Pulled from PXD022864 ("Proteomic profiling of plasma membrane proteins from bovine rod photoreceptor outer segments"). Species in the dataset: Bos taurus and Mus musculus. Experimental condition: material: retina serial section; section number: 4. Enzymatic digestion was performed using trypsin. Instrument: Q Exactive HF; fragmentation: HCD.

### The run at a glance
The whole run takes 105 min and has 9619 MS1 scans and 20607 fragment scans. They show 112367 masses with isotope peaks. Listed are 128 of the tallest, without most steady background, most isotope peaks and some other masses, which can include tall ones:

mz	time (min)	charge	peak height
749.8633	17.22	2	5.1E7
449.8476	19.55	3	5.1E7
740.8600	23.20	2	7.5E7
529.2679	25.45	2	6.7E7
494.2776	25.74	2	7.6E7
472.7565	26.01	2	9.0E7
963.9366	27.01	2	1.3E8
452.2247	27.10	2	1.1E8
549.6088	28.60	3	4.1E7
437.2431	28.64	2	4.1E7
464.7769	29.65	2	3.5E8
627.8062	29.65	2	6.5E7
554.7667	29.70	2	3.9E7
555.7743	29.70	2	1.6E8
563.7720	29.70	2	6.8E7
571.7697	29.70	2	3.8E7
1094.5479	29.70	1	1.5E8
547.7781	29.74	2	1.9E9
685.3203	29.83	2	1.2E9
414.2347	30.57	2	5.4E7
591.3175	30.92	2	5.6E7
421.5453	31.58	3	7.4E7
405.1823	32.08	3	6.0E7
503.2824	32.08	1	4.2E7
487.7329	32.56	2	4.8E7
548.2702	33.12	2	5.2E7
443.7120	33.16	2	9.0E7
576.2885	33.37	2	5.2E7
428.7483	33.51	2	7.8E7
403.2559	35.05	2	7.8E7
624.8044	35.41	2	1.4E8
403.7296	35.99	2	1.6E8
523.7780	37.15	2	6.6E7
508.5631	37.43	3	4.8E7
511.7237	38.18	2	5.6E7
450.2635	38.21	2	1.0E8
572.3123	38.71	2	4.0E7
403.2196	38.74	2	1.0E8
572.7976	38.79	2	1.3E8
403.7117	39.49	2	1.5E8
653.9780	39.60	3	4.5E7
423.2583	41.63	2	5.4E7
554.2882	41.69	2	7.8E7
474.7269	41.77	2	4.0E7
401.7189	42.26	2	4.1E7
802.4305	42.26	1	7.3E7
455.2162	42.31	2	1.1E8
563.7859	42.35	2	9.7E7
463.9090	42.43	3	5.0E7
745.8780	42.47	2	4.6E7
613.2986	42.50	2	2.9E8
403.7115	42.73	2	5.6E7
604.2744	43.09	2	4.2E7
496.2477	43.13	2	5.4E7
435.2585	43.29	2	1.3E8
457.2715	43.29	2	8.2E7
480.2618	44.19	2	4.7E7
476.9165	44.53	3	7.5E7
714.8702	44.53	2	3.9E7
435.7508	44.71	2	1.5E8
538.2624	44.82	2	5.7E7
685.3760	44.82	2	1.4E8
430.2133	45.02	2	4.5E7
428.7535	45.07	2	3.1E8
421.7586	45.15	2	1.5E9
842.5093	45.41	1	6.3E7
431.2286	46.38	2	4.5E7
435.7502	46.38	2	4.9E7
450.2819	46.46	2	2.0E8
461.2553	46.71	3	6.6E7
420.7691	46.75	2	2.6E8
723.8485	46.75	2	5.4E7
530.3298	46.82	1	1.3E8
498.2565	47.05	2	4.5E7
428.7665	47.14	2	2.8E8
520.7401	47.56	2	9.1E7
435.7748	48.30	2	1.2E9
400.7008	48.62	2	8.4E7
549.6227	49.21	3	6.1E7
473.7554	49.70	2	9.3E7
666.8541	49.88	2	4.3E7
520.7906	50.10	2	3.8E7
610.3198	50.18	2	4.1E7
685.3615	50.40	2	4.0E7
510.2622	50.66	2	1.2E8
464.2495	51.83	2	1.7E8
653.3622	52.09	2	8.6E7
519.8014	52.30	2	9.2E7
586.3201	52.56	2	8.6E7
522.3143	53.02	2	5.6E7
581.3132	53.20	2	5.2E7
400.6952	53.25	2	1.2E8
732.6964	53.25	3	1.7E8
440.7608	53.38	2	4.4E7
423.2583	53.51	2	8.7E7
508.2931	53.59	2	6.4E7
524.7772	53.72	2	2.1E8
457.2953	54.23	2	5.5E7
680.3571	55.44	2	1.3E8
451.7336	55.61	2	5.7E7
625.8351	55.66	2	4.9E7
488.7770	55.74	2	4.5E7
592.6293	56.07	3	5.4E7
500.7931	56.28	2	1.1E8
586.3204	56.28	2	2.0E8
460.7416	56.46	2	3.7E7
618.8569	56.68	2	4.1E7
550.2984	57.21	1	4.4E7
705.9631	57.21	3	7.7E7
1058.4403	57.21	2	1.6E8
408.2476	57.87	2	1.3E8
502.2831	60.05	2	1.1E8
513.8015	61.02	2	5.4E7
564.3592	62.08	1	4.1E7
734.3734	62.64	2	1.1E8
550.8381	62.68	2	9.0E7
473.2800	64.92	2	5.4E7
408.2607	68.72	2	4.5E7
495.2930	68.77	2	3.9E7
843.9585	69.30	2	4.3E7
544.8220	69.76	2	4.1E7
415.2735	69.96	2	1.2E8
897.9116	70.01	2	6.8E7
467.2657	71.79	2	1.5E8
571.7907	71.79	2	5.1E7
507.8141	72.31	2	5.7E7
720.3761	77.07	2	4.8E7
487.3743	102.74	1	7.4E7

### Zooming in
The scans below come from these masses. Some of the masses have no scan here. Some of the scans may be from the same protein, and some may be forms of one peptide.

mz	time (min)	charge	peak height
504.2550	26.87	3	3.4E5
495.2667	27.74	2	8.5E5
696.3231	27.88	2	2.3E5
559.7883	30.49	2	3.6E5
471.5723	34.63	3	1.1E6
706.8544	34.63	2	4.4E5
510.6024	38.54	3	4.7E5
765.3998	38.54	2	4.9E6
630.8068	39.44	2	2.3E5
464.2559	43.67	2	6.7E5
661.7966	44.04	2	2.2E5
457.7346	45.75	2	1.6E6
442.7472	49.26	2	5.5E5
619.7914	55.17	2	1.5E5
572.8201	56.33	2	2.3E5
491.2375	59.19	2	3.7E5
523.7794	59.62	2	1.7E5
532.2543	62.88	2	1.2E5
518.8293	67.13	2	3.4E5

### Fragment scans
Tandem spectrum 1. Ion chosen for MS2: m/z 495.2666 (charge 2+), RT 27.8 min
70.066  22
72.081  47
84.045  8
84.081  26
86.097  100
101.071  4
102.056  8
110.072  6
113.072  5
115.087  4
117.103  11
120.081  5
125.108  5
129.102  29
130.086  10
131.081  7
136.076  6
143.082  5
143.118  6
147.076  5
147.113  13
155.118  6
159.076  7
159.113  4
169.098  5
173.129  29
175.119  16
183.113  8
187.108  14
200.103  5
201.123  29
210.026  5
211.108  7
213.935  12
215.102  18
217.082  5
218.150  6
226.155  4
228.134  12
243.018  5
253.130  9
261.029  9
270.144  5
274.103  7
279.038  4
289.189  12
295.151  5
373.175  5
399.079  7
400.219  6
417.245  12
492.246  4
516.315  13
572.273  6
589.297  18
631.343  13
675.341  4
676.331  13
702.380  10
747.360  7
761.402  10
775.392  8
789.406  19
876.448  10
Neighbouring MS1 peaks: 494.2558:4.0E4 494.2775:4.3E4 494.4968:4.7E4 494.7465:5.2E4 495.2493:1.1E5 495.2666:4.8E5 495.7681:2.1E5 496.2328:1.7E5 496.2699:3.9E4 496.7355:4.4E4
Best match: LSSADVQAAK
Match probability: 99%
Protein: Cytochrome b-c1 complex subunit 2, mitochondrial (Uqcrc2, Q9DB77)
Peak assignments: y1 147.113, y2 218.150, y3 289.189, y4 417.245, y5 516.315, y6 631.343, y7 702.380, y8 789.406, y9 876.448, b2 201.123, y1-H2O 129.102, y1-NH3 130.086, y4-NH3 400.219, b2-H2O 183.113, b3-H2O 270.144, a2 173.129, int AA-CO 115.087, int SA-CO 131.081, int AA 143.082, int SA 159.076, int DV-CO 187.108, int QA 200.103, int DV 215.102, int VQ 228.134, int SAD 274.103, int SADV 373.175, Imm-V 72.081, Imm-Q-NH3 84.045, Imm-K-NH3 84.081, Imm-L/I 86.097, Imm-Q 101.071

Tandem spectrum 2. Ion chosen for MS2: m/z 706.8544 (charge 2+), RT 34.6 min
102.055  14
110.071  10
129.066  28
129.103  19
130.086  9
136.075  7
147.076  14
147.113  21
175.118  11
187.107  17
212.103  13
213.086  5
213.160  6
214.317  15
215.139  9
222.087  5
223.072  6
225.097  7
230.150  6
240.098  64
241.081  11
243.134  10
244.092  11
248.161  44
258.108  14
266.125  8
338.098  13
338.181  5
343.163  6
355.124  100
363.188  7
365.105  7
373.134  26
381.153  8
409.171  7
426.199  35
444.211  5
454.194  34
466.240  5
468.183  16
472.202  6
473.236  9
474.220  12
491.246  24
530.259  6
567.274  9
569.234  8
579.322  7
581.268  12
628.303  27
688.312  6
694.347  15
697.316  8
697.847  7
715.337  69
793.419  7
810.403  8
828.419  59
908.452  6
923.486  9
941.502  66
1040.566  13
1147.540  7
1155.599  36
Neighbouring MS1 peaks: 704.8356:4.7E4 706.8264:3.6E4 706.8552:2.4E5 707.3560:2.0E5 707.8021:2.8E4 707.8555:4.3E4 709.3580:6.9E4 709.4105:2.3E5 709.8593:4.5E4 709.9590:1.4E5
Best match: EQDVLLSHQDTK
Match probability: 99%
Protein: Kinectin (Ktn1, Q61595)
Peak assignments: y1 147.113, y2 248.161, y3 363.188, y4 491.246, y5 628.303, y6 715.337, y7 828.419, y8 941.502, y9 1040.566, y10 1155.599, b2 258.108, b3 373.134, b4 472.202, y1-H2O 129.103, y1-NH3 130.086, y2-H2O 230.150, y4-H2O 473.236, y4-NH3 474.220, y7-H2O 810.403, y8-H2O 923.486, b2-H2O 240.098, b2-NH3 241.081, b3-H2O 355.124, b4-H2O 454.194, b5-H2O 567.274, b10-H2O 1147.540, a1 102.055, a4 444.211, precursor-H2O 2+ 697.847, int VL 213.160, int SH 225.097, int QD 244.092, int HQ 266.125, int LSH 338.181, int QDV 343.163, int HQD 381.153, int LSHQ 466.240, int SHQD 468.183, Imm-H 110.071

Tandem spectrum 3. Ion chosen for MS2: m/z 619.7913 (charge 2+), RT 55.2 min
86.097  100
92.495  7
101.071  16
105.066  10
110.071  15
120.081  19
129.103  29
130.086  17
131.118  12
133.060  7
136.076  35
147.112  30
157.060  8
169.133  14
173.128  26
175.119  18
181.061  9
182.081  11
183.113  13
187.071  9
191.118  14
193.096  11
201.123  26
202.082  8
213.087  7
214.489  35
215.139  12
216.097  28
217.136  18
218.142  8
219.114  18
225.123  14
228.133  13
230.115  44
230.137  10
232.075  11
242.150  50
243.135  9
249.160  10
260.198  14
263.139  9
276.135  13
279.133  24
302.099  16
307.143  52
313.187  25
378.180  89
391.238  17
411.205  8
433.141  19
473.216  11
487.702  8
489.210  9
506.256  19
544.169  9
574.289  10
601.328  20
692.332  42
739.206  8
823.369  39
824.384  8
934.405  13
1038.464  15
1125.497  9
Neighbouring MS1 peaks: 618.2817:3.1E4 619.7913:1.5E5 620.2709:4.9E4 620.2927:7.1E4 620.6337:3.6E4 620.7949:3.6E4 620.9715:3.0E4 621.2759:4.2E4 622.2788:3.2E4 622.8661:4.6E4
Best match: LSSQMADDMLK
Match probability: 99%
Protein: 2-amino-3-ketobutyrate coenzyme A ligase, mitochondrial (Gcat, O88986)
Peak assignments: y1 147.112, y2 260.198, y3 391.238, y4 506.256, y6 692.332, y7 823.369, y9 1038.464, y10 1125.497, b2 201.123, y1-H2O 129.103, y1-NH3 130.086, y8-NH3 934.405, b2-H2O 183.113, a2 173.128, int ADD 302.099, int MADD 433.141, Imm-L/I 86.097, Imm-Q 101.071

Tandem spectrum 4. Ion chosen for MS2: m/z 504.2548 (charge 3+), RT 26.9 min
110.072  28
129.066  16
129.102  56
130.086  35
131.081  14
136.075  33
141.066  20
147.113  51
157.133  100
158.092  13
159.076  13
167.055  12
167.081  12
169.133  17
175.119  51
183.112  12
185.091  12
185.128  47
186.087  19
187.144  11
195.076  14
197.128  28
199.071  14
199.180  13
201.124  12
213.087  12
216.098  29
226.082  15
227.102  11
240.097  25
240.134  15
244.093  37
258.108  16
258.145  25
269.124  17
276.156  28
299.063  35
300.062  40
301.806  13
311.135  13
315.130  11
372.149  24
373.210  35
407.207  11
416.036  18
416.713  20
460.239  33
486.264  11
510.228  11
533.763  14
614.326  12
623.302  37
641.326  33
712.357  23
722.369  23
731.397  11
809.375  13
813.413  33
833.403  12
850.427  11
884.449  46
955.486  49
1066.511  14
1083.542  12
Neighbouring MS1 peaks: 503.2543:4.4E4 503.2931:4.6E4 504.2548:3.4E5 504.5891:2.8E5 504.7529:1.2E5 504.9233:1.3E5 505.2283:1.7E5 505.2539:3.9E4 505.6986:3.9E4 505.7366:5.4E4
Best match: LANEQAATAHEVEK
Match probability: 99%
Protein: Kinectin (Ktn1, Q61595)
Peak assignments: y1 147.113, y2 276.156, y5 641.326, y6 712.357, y7 813.413, y7 2+ 407.207, y8 884.449, y9 955.486, y10 1083.542, b2 185.128, y1-H2O 129.102, y1-NH3 130.086, y2-H2O 258.145, y10-NH3 1066.511, y10-NH3 2+ 533.763, a2 157.133, int ANE 315.130, int NEQ 372.149, Imm-H 110.072

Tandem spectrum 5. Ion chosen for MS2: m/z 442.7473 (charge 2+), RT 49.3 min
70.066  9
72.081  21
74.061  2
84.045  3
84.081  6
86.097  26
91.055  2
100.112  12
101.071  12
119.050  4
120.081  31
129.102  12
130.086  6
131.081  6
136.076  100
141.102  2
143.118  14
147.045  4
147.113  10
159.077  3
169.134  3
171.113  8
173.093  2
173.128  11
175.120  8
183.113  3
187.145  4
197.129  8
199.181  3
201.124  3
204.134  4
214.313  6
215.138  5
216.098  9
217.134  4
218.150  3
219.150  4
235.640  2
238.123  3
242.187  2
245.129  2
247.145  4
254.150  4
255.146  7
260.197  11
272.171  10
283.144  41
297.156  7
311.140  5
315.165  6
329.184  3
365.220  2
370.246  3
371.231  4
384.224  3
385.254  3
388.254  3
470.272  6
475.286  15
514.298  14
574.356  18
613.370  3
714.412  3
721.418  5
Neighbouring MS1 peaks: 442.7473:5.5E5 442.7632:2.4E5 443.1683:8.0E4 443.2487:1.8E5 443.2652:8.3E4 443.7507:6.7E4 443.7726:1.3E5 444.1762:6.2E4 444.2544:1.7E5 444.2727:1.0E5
Best match: YFVSQLK
Match probability: 99%
Protein: Large ribosomal subunit protein eL20 (Rpl18a, P62717)
Peak assignments: y1 147.113, y2 260.197, y3 388.254, y4 475.286, y5 574.356, y6 721.418, b2 311.140, y1-H2O 129.102, y1-NH3 130.086, y2-H2O 242.187, y3-H2O 370.246, y3-NH3 371.231, a2 283.144, int SQ 216.098, int FV-CO 219.150, int FV 247.145, int VSQ-H2O 297.156, int VSQ 315.165, int SQL 329.184, Imm-V 72.081, Imm-Q-NH3 84.045, Imm-K-NH3 84.081, Imm-L/I 86.097, Imm-Q 101.071, Imm-F 120.081, Imm-Y 136.076

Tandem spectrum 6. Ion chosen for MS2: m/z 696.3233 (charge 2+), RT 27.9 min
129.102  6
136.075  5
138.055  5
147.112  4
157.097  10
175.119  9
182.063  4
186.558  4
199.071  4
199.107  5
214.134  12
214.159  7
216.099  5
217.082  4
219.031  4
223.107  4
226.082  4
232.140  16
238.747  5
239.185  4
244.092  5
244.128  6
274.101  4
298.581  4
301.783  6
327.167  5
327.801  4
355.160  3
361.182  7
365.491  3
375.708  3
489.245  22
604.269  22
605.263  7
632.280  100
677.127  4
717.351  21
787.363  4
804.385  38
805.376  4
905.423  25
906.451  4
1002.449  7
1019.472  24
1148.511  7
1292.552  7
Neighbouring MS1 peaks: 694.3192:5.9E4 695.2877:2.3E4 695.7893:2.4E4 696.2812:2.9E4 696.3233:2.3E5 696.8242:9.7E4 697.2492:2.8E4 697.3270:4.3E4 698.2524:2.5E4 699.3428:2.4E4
Best match: VGSENTSLDQEGR
Match probability: 99%
Protein: Retinitis pigmentosa 1-like 1 protein (Rp1l1, Q8CGM2)
Peak assignments: y1 175.119, y2 232.140, y3 361.182, y4 489.245, y5 604.269, y6 717.351, y7 804.385, y8 905.423, y9 1019.472, y10 1148.511, y12 1292.552, b2 157.097, b3 244.128, y7-NH3 787.363, y9-NH3 1002.449, b4-H2O 355.160, a2 129.102, int SE-H2O 199.071, int NT 216.099, int SE 217.082, int EN-H2O 226.082, int EN 244.092, int GSE 274.101

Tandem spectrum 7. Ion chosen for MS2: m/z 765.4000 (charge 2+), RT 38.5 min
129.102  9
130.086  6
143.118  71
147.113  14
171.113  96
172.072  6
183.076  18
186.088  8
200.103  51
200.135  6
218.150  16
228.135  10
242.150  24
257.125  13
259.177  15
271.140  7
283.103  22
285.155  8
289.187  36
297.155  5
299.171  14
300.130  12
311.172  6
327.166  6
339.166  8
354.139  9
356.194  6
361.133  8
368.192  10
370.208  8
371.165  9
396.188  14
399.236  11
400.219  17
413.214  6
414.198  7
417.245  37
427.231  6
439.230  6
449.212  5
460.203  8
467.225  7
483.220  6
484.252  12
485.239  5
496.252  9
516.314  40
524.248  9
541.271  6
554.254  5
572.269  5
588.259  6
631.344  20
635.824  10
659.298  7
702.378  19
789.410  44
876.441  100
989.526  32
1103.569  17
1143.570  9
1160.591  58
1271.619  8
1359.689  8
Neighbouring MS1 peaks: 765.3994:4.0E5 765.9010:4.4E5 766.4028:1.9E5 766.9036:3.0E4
Against scan 1, the neutral mass is about 540.27 Da heavier. Recurring here: that scan's y2, y3, y4, y5, y6, y7, y8 and y9.
Best match: AVAQGNLSSADVQAAK
Match probability: 99%
Protein: Cytochrome b-c1 complex subunit 2, mitochondrial (Uqcrc2, Q9DB77)
Peak assignments: y1 147.113, y2 218.150, y3 289.187, y4 417.245, y5 516.314, y6 631.344, y7 702.378, y8 789.410, y9 876.441, y10 989.526, y11 1103.569, y12 1160.591, y14 1359.689, b2 171.113, b3 242.150, b4 370.208, b5 427.231, b6 541.271, y1-H2O 129.102, y1-NH3 130.086, y4-H2O 399.236, y4-NH3 400.219, y12-NH3 1143.570, y13-NH3 1271.619, y13-H2O 2+ 635.824, b6-NH3 524.248, a2 143.118, int GN 172.072, int QG 186.088, int AQ 200.103, int NL 228.135, int AQG 257.125, int QAA 271.140, int GNL 285.155, int VAQ 299.171, int QGN 300.130, int VAQG 356.194, int SSAD 361.133, int AQGN 371.165, int QGNL 413.214, int ADVQ 414.198

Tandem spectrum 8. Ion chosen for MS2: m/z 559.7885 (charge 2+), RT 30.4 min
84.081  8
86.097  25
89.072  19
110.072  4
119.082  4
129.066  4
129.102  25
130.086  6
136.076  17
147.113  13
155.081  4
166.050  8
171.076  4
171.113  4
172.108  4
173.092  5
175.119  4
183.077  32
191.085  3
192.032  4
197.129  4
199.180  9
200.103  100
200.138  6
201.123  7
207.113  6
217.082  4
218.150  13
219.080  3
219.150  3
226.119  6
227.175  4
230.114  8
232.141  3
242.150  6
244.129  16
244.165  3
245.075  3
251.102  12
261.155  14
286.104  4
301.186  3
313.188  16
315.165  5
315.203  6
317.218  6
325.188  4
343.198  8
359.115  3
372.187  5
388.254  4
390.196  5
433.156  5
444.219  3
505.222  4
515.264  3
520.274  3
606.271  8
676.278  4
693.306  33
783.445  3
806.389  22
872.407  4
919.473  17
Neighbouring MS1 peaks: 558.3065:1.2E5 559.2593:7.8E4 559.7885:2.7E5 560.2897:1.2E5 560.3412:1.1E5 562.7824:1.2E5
Best match: AQIISTDENK
Match probability: 99%
Protein: Tudor domain-containing protein 7 (Tdrd7, Q8K1H1)
Peak assignments: y1 147.113, y2 261.155, y3 390.196, y4 505.222, y5 606.271, y6 693.306, y7 806.389, y8 919.473, b2 200.103, b3 313.188, y1-H2O 129.102, y1-NH3 130.086, y2-NH3 244.129, y3-H2O 372.187, y6-NH3 676.278, y9-H2O 2+ 515.264, b2-NH3 183.077, a2 172.108, int II-CO 199.180, int IS 201.123, int TD 217.082, int II 227.175, int QI 242.150, int DE 245.075, int STDE 433.156, Imm-K-NH3 84.081, Imm-L/I 86.097

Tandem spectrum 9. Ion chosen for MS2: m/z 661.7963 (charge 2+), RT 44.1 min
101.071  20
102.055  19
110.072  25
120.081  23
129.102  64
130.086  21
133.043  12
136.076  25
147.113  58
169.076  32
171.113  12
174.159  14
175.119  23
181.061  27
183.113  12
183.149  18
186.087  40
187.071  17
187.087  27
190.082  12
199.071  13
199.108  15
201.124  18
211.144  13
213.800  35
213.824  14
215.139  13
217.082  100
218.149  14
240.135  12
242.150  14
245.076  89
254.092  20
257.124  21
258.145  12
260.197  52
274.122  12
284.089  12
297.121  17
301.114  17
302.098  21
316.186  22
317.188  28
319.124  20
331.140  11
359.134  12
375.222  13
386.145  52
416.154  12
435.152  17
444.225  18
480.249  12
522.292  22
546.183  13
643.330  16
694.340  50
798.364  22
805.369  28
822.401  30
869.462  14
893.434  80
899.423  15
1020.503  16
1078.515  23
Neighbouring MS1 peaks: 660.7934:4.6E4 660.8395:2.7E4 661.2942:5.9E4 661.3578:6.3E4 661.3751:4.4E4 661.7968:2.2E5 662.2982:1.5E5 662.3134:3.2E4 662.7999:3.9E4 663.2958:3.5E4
Best match: DEGQAQGDFDIK
Match probability: 99%
Protein: Tudor domain-containing protein 7 (Tdrd7, Q8K1H1)
Peak assignments: y1 147.113, y2 260.197, y3 375.222, y4 522.292, y6 694.340, y7 822.401, y8 893.434, y10 1078.515, b2 245.076, b3 302.098, y1-H2O 129.102, y1-NH3 130.086, y7-NH3 805.369, b3-H2O 284.089, a2 217.082, int GQA 257.124, int QGD 301.114, int GDFD 435.152, Imm-Q 101.071, Imm-E 102.055, Imm-F 120.081

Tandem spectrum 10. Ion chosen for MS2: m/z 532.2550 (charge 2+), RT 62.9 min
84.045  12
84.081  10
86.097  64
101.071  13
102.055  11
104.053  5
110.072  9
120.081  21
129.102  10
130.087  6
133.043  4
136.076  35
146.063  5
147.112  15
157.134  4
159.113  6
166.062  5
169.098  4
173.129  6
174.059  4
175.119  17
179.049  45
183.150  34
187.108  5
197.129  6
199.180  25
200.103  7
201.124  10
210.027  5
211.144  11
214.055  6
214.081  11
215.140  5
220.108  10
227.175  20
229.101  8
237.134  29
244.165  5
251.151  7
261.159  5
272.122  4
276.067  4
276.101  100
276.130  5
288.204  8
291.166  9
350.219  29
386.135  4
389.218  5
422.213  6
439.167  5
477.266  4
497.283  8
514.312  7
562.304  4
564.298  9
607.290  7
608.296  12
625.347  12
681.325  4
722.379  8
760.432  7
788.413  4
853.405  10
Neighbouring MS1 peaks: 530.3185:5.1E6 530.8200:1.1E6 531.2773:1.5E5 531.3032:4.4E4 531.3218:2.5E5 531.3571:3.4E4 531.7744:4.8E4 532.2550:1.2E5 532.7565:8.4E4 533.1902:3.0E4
Best match: VHLFQYPC[Carbamidomethyl]
Match probability: 98%
Protein: Echinoderm microtubule-associated protein-like 3 (Eml3, Q8VC03) (or a close relative)
Peak assignments: y1 179.049, y2 276.101, y3 439.167, b2 237.134, b3 350.219, b4 497.283, b5 625.347, b6 788.413, int HL 251.151, int LF 261.159, int LFQ 389.218, Imm-Q-NH3 84.045, Imm-L/I 86.097, Imm-Q 101.071, Imm-H 110.072, Imm-F 120.081, Imm-C(cam) 133.043, Imm-Y 136.076

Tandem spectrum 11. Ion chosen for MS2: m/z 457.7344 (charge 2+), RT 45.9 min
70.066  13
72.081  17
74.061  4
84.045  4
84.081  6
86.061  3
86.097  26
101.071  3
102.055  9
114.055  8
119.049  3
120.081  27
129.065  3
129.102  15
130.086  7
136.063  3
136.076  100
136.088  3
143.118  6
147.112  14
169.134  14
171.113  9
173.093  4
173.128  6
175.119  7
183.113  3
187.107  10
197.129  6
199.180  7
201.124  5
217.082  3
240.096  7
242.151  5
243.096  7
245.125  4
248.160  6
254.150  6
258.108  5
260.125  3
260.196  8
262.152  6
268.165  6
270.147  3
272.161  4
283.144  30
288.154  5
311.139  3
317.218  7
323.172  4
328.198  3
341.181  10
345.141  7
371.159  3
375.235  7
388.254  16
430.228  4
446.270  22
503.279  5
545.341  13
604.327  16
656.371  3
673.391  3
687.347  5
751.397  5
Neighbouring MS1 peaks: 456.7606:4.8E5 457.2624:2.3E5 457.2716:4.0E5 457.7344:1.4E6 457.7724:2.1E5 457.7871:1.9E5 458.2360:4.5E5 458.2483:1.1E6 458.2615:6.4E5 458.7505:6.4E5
Best match: YFTDAGLK
Match probability: 99%
Protein: eIF5-mimic protein 1 (Bzw2, Q91VK1)
Peak assignments: y1 147.112, y2 260.196, y3 317.218, y4 388.254, y5 503.279, y6 604.327, y7 751.397, b2 311.139, y1-H2O 129.102, y1-NH3 130.086, a2 283.144, int AG-CO 101.071, int AG 129.065, int GL-CO 143.118, int GL 171.113, int TD 217.082, int AGL 242.151, int TDAG 345.141, Imm-T 74.061, Imm-K-NH3 84.081, Imm-L/I 86.097, Imm-F 120.081, Imm-Y 136.076

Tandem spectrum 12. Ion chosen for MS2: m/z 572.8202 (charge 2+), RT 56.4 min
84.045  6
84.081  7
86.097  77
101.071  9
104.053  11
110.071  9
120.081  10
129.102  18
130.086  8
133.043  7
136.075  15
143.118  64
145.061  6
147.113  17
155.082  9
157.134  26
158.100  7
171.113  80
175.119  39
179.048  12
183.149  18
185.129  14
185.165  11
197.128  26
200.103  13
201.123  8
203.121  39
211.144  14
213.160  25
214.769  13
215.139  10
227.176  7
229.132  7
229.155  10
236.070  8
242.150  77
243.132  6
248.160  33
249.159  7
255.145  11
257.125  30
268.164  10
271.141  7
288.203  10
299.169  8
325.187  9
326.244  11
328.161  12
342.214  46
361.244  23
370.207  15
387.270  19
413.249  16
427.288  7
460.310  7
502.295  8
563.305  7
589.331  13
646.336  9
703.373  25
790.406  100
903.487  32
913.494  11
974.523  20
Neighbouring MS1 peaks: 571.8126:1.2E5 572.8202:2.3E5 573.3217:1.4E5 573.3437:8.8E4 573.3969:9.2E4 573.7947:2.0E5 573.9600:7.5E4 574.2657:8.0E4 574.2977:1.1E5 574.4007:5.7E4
Best match: GLALSNSDVIR
Match probability: 99%
Protein: Ubiquitin carboxyl-terminal hydrolase isozyme L5 (Uchl5, Q9WUP7)
Peak assignments: y1 175.119, y2 288.203, y3 387.270, y4 502.295, y5 589.331, y6 703.373, y7 790.406, y8 903.487, y9 974.523, b2 171.113, b3 242.150, a2 143.118, int LA-CO 157.134, int LA 185.129, int VI-CO 185.165, int LS 201.123, int VI 213.160, Imm-L/I 86.097

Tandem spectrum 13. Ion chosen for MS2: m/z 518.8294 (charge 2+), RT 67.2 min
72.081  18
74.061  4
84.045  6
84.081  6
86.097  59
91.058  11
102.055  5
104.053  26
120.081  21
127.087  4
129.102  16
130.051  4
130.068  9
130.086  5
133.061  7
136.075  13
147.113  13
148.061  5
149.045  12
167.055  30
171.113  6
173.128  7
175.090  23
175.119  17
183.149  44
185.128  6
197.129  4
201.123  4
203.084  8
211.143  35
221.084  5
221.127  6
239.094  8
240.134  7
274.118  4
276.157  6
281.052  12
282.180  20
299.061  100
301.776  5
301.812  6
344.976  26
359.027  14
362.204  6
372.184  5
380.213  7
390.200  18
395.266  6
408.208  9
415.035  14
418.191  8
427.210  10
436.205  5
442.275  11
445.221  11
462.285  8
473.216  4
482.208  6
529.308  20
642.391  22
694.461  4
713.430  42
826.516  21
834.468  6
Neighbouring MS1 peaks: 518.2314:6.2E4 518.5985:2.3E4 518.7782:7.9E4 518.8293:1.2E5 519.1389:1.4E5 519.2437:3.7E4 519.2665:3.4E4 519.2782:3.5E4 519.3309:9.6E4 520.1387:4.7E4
Best match: LPLAISPVAR
Match probability: 99%
Protein: Tubulin--tyrosine ligase-like protein 12 (Ttll12, Q3UDE2)
Peak assignments: y1 175.119, y4 442.275, y5 529.308, y6 642.391, y7 713.430, y8 826.516, y9 2+ 462.285, b2 211.143, b4 395.266, a2 183.149, int PLA 282.180, Imm-V 72.081, Imm-L/I 86.097

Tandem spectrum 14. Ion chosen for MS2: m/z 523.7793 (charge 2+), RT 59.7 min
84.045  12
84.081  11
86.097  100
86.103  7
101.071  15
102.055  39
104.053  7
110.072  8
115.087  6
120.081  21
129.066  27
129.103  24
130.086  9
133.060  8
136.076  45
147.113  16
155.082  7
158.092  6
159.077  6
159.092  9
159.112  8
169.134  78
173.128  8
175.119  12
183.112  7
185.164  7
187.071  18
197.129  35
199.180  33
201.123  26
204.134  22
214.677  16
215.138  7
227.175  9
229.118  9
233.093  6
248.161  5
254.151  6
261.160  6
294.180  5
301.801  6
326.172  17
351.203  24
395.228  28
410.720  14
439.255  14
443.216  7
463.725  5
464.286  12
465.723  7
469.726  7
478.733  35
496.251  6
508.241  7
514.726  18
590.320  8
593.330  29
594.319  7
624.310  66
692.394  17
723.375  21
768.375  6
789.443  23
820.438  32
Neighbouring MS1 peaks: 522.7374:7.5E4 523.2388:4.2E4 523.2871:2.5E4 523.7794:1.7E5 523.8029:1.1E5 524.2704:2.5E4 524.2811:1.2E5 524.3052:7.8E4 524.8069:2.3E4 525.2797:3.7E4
Best match: AGEPVELFGK
Match probability: 99%
Protein: Myosin light chain kinase, smooth muscle (Mylk, Q6PDN3)
Peak assignments: y1 147.113, y2 204.134, y3 351.203, y4 464.286, y5 593.330, y6 692.394, y7 789.443, y7 2+ 395.228, b2 129.066, y1-H2O 129.103, y1-NH3 130.086, a2 101.071, int EPV 326.172, int PVEL 439.255, Imm-E-H2O 84.045, Imm-K-NH3 84.081, Imm-L/I 86.097, Imm-E 102.055, Imm-F 120.081

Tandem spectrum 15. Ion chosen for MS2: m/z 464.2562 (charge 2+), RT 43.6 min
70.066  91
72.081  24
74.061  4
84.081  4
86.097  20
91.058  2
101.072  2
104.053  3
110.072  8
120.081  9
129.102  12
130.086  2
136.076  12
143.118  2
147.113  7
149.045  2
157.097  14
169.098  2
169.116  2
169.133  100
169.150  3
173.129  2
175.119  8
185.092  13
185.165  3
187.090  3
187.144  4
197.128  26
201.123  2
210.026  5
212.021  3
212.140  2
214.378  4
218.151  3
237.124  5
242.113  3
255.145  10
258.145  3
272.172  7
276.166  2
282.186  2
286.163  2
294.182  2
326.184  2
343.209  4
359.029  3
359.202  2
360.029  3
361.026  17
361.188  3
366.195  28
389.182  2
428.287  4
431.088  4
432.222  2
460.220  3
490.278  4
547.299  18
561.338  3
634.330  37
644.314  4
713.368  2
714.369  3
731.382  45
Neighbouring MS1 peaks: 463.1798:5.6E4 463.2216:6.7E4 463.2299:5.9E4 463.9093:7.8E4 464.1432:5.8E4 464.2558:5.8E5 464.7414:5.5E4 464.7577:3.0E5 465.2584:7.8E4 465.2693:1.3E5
Best match: PVPSGFAPR
Match probability: 99%
Protein: Protein tweety homolog 1 (Ttyh1, Q9D3A9)
Peak assignments: y1 175.119, y2 272.172, y3 343.209, y4 490.278, y5 547.299, y6 634.330, y7 731.382, y7 2+ 366.195, b2 197.128, b3 294.182, y2-NH3 255.145, y3-NH3 326.184, y7-H2O 713.368, b3-H2O 276.166, a2 169.133, int PS-CO 157.097, int AP 169.098, int PS 185.092, int PSG 242.113, int PSGF 389.182, int PSGFA 460.220, Imm-P 70.066, Imm-V 72.081, Imm-F 120.081

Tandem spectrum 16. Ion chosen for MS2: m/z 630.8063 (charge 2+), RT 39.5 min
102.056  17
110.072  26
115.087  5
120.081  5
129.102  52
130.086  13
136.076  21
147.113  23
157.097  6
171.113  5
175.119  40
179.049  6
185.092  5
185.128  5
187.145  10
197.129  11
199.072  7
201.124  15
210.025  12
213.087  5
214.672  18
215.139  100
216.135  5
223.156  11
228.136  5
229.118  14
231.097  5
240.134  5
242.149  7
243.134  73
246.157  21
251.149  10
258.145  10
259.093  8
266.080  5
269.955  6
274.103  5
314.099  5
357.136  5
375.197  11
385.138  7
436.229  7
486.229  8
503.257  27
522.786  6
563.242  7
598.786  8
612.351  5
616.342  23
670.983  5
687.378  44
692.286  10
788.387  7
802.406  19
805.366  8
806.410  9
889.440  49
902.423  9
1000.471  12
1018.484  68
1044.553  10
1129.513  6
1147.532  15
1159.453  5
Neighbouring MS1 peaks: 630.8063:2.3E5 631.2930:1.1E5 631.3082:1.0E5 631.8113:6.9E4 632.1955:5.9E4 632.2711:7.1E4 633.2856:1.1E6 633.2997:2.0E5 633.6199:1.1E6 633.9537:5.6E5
Best match: LEESDALQEAR
Match probability: 99%
Protein: Mitochondrial import inner membrane translocase subunit TIM44 (Timm44, O35857)
Peak assignments: y1 175.119, y2 246.157, y3 375.197, y4 503.257, y5 616.342, y6 687.378, y7 802.406, y8 889.440, y9 1018.484, y10 1147.532, b2 243.134, y4-NH3 486.229, y9-H2O 1000.471, y10-H2O 1129.513, a2 215.139, int AL 185.128, int EE-CO 231.097, int LQ 242.149, int EE 259.093, int SDA 274.103, Imm-E 102.056

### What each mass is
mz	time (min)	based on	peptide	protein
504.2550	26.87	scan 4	LANEQAATAHEVEK	Ktn1
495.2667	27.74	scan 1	LSSADVQAAK	Uqcrc2
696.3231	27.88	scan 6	VGSENTSLDQEGR	Rp1l1
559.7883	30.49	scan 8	AQIISTDENK	Tdrd7
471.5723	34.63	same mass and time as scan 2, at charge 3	EQDVLLSHQDTK	Ktn1
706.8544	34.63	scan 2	EQDVLLSHQDTK	Ktn1
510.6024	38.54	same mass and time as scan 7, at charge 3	AVAQGNLSSADVQAAK	Uqcrc2
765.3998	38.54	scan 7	AVAQGNLSSADVQAAK	Uqcrc2
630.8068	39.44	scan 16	LEESDALQEAR	Timm44
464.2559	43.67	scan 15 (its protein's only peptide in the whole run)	PVPSGFAPR	Ttyh1 (rests on one peptide)
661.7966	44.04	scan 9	DEGQAQGDFDIK	Tdrd7
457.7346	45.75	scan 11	YFTDAGLK	Bzw2
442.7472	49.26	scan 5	YFVSQLK	Rpl18a
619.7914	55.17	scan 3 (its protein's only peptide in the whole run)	LSSQMADDMLK	Gcat (rests on one peptide)
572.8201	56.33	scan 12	GLALSNSDVIR	Uchl5
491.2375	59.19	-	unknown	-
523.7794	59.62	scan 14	AGEPVELFGK	Mylk
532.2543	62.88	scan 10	VHLFQYPC[Carbamidomethyl]	Eml3 (or a close relative)
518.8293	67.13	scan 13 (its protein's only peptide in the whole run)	LPLAISPVAR	Ttll12 (rests on one peptide)

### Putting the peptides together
- Scans 1 and 7: 2 peptides of Cytochrome b-c1 complex subunit 2, mitochondrial (Uqcrc2, Q9DB77). These scans cover residues 360-375 of its 453 residues.
- Scans 2 and 4: 2 peptides of Kinectin (Ktn1, Q61595). These scans cover residues 192-203 and 660-673 of its 1327 residues.
- Scans 8 and 9: 2 peptides of Tudor domain-containing protein 7 (Tdrd7, Q8K1H1). These scans cover residues 404-415 and 520-529 of its 1086 residues.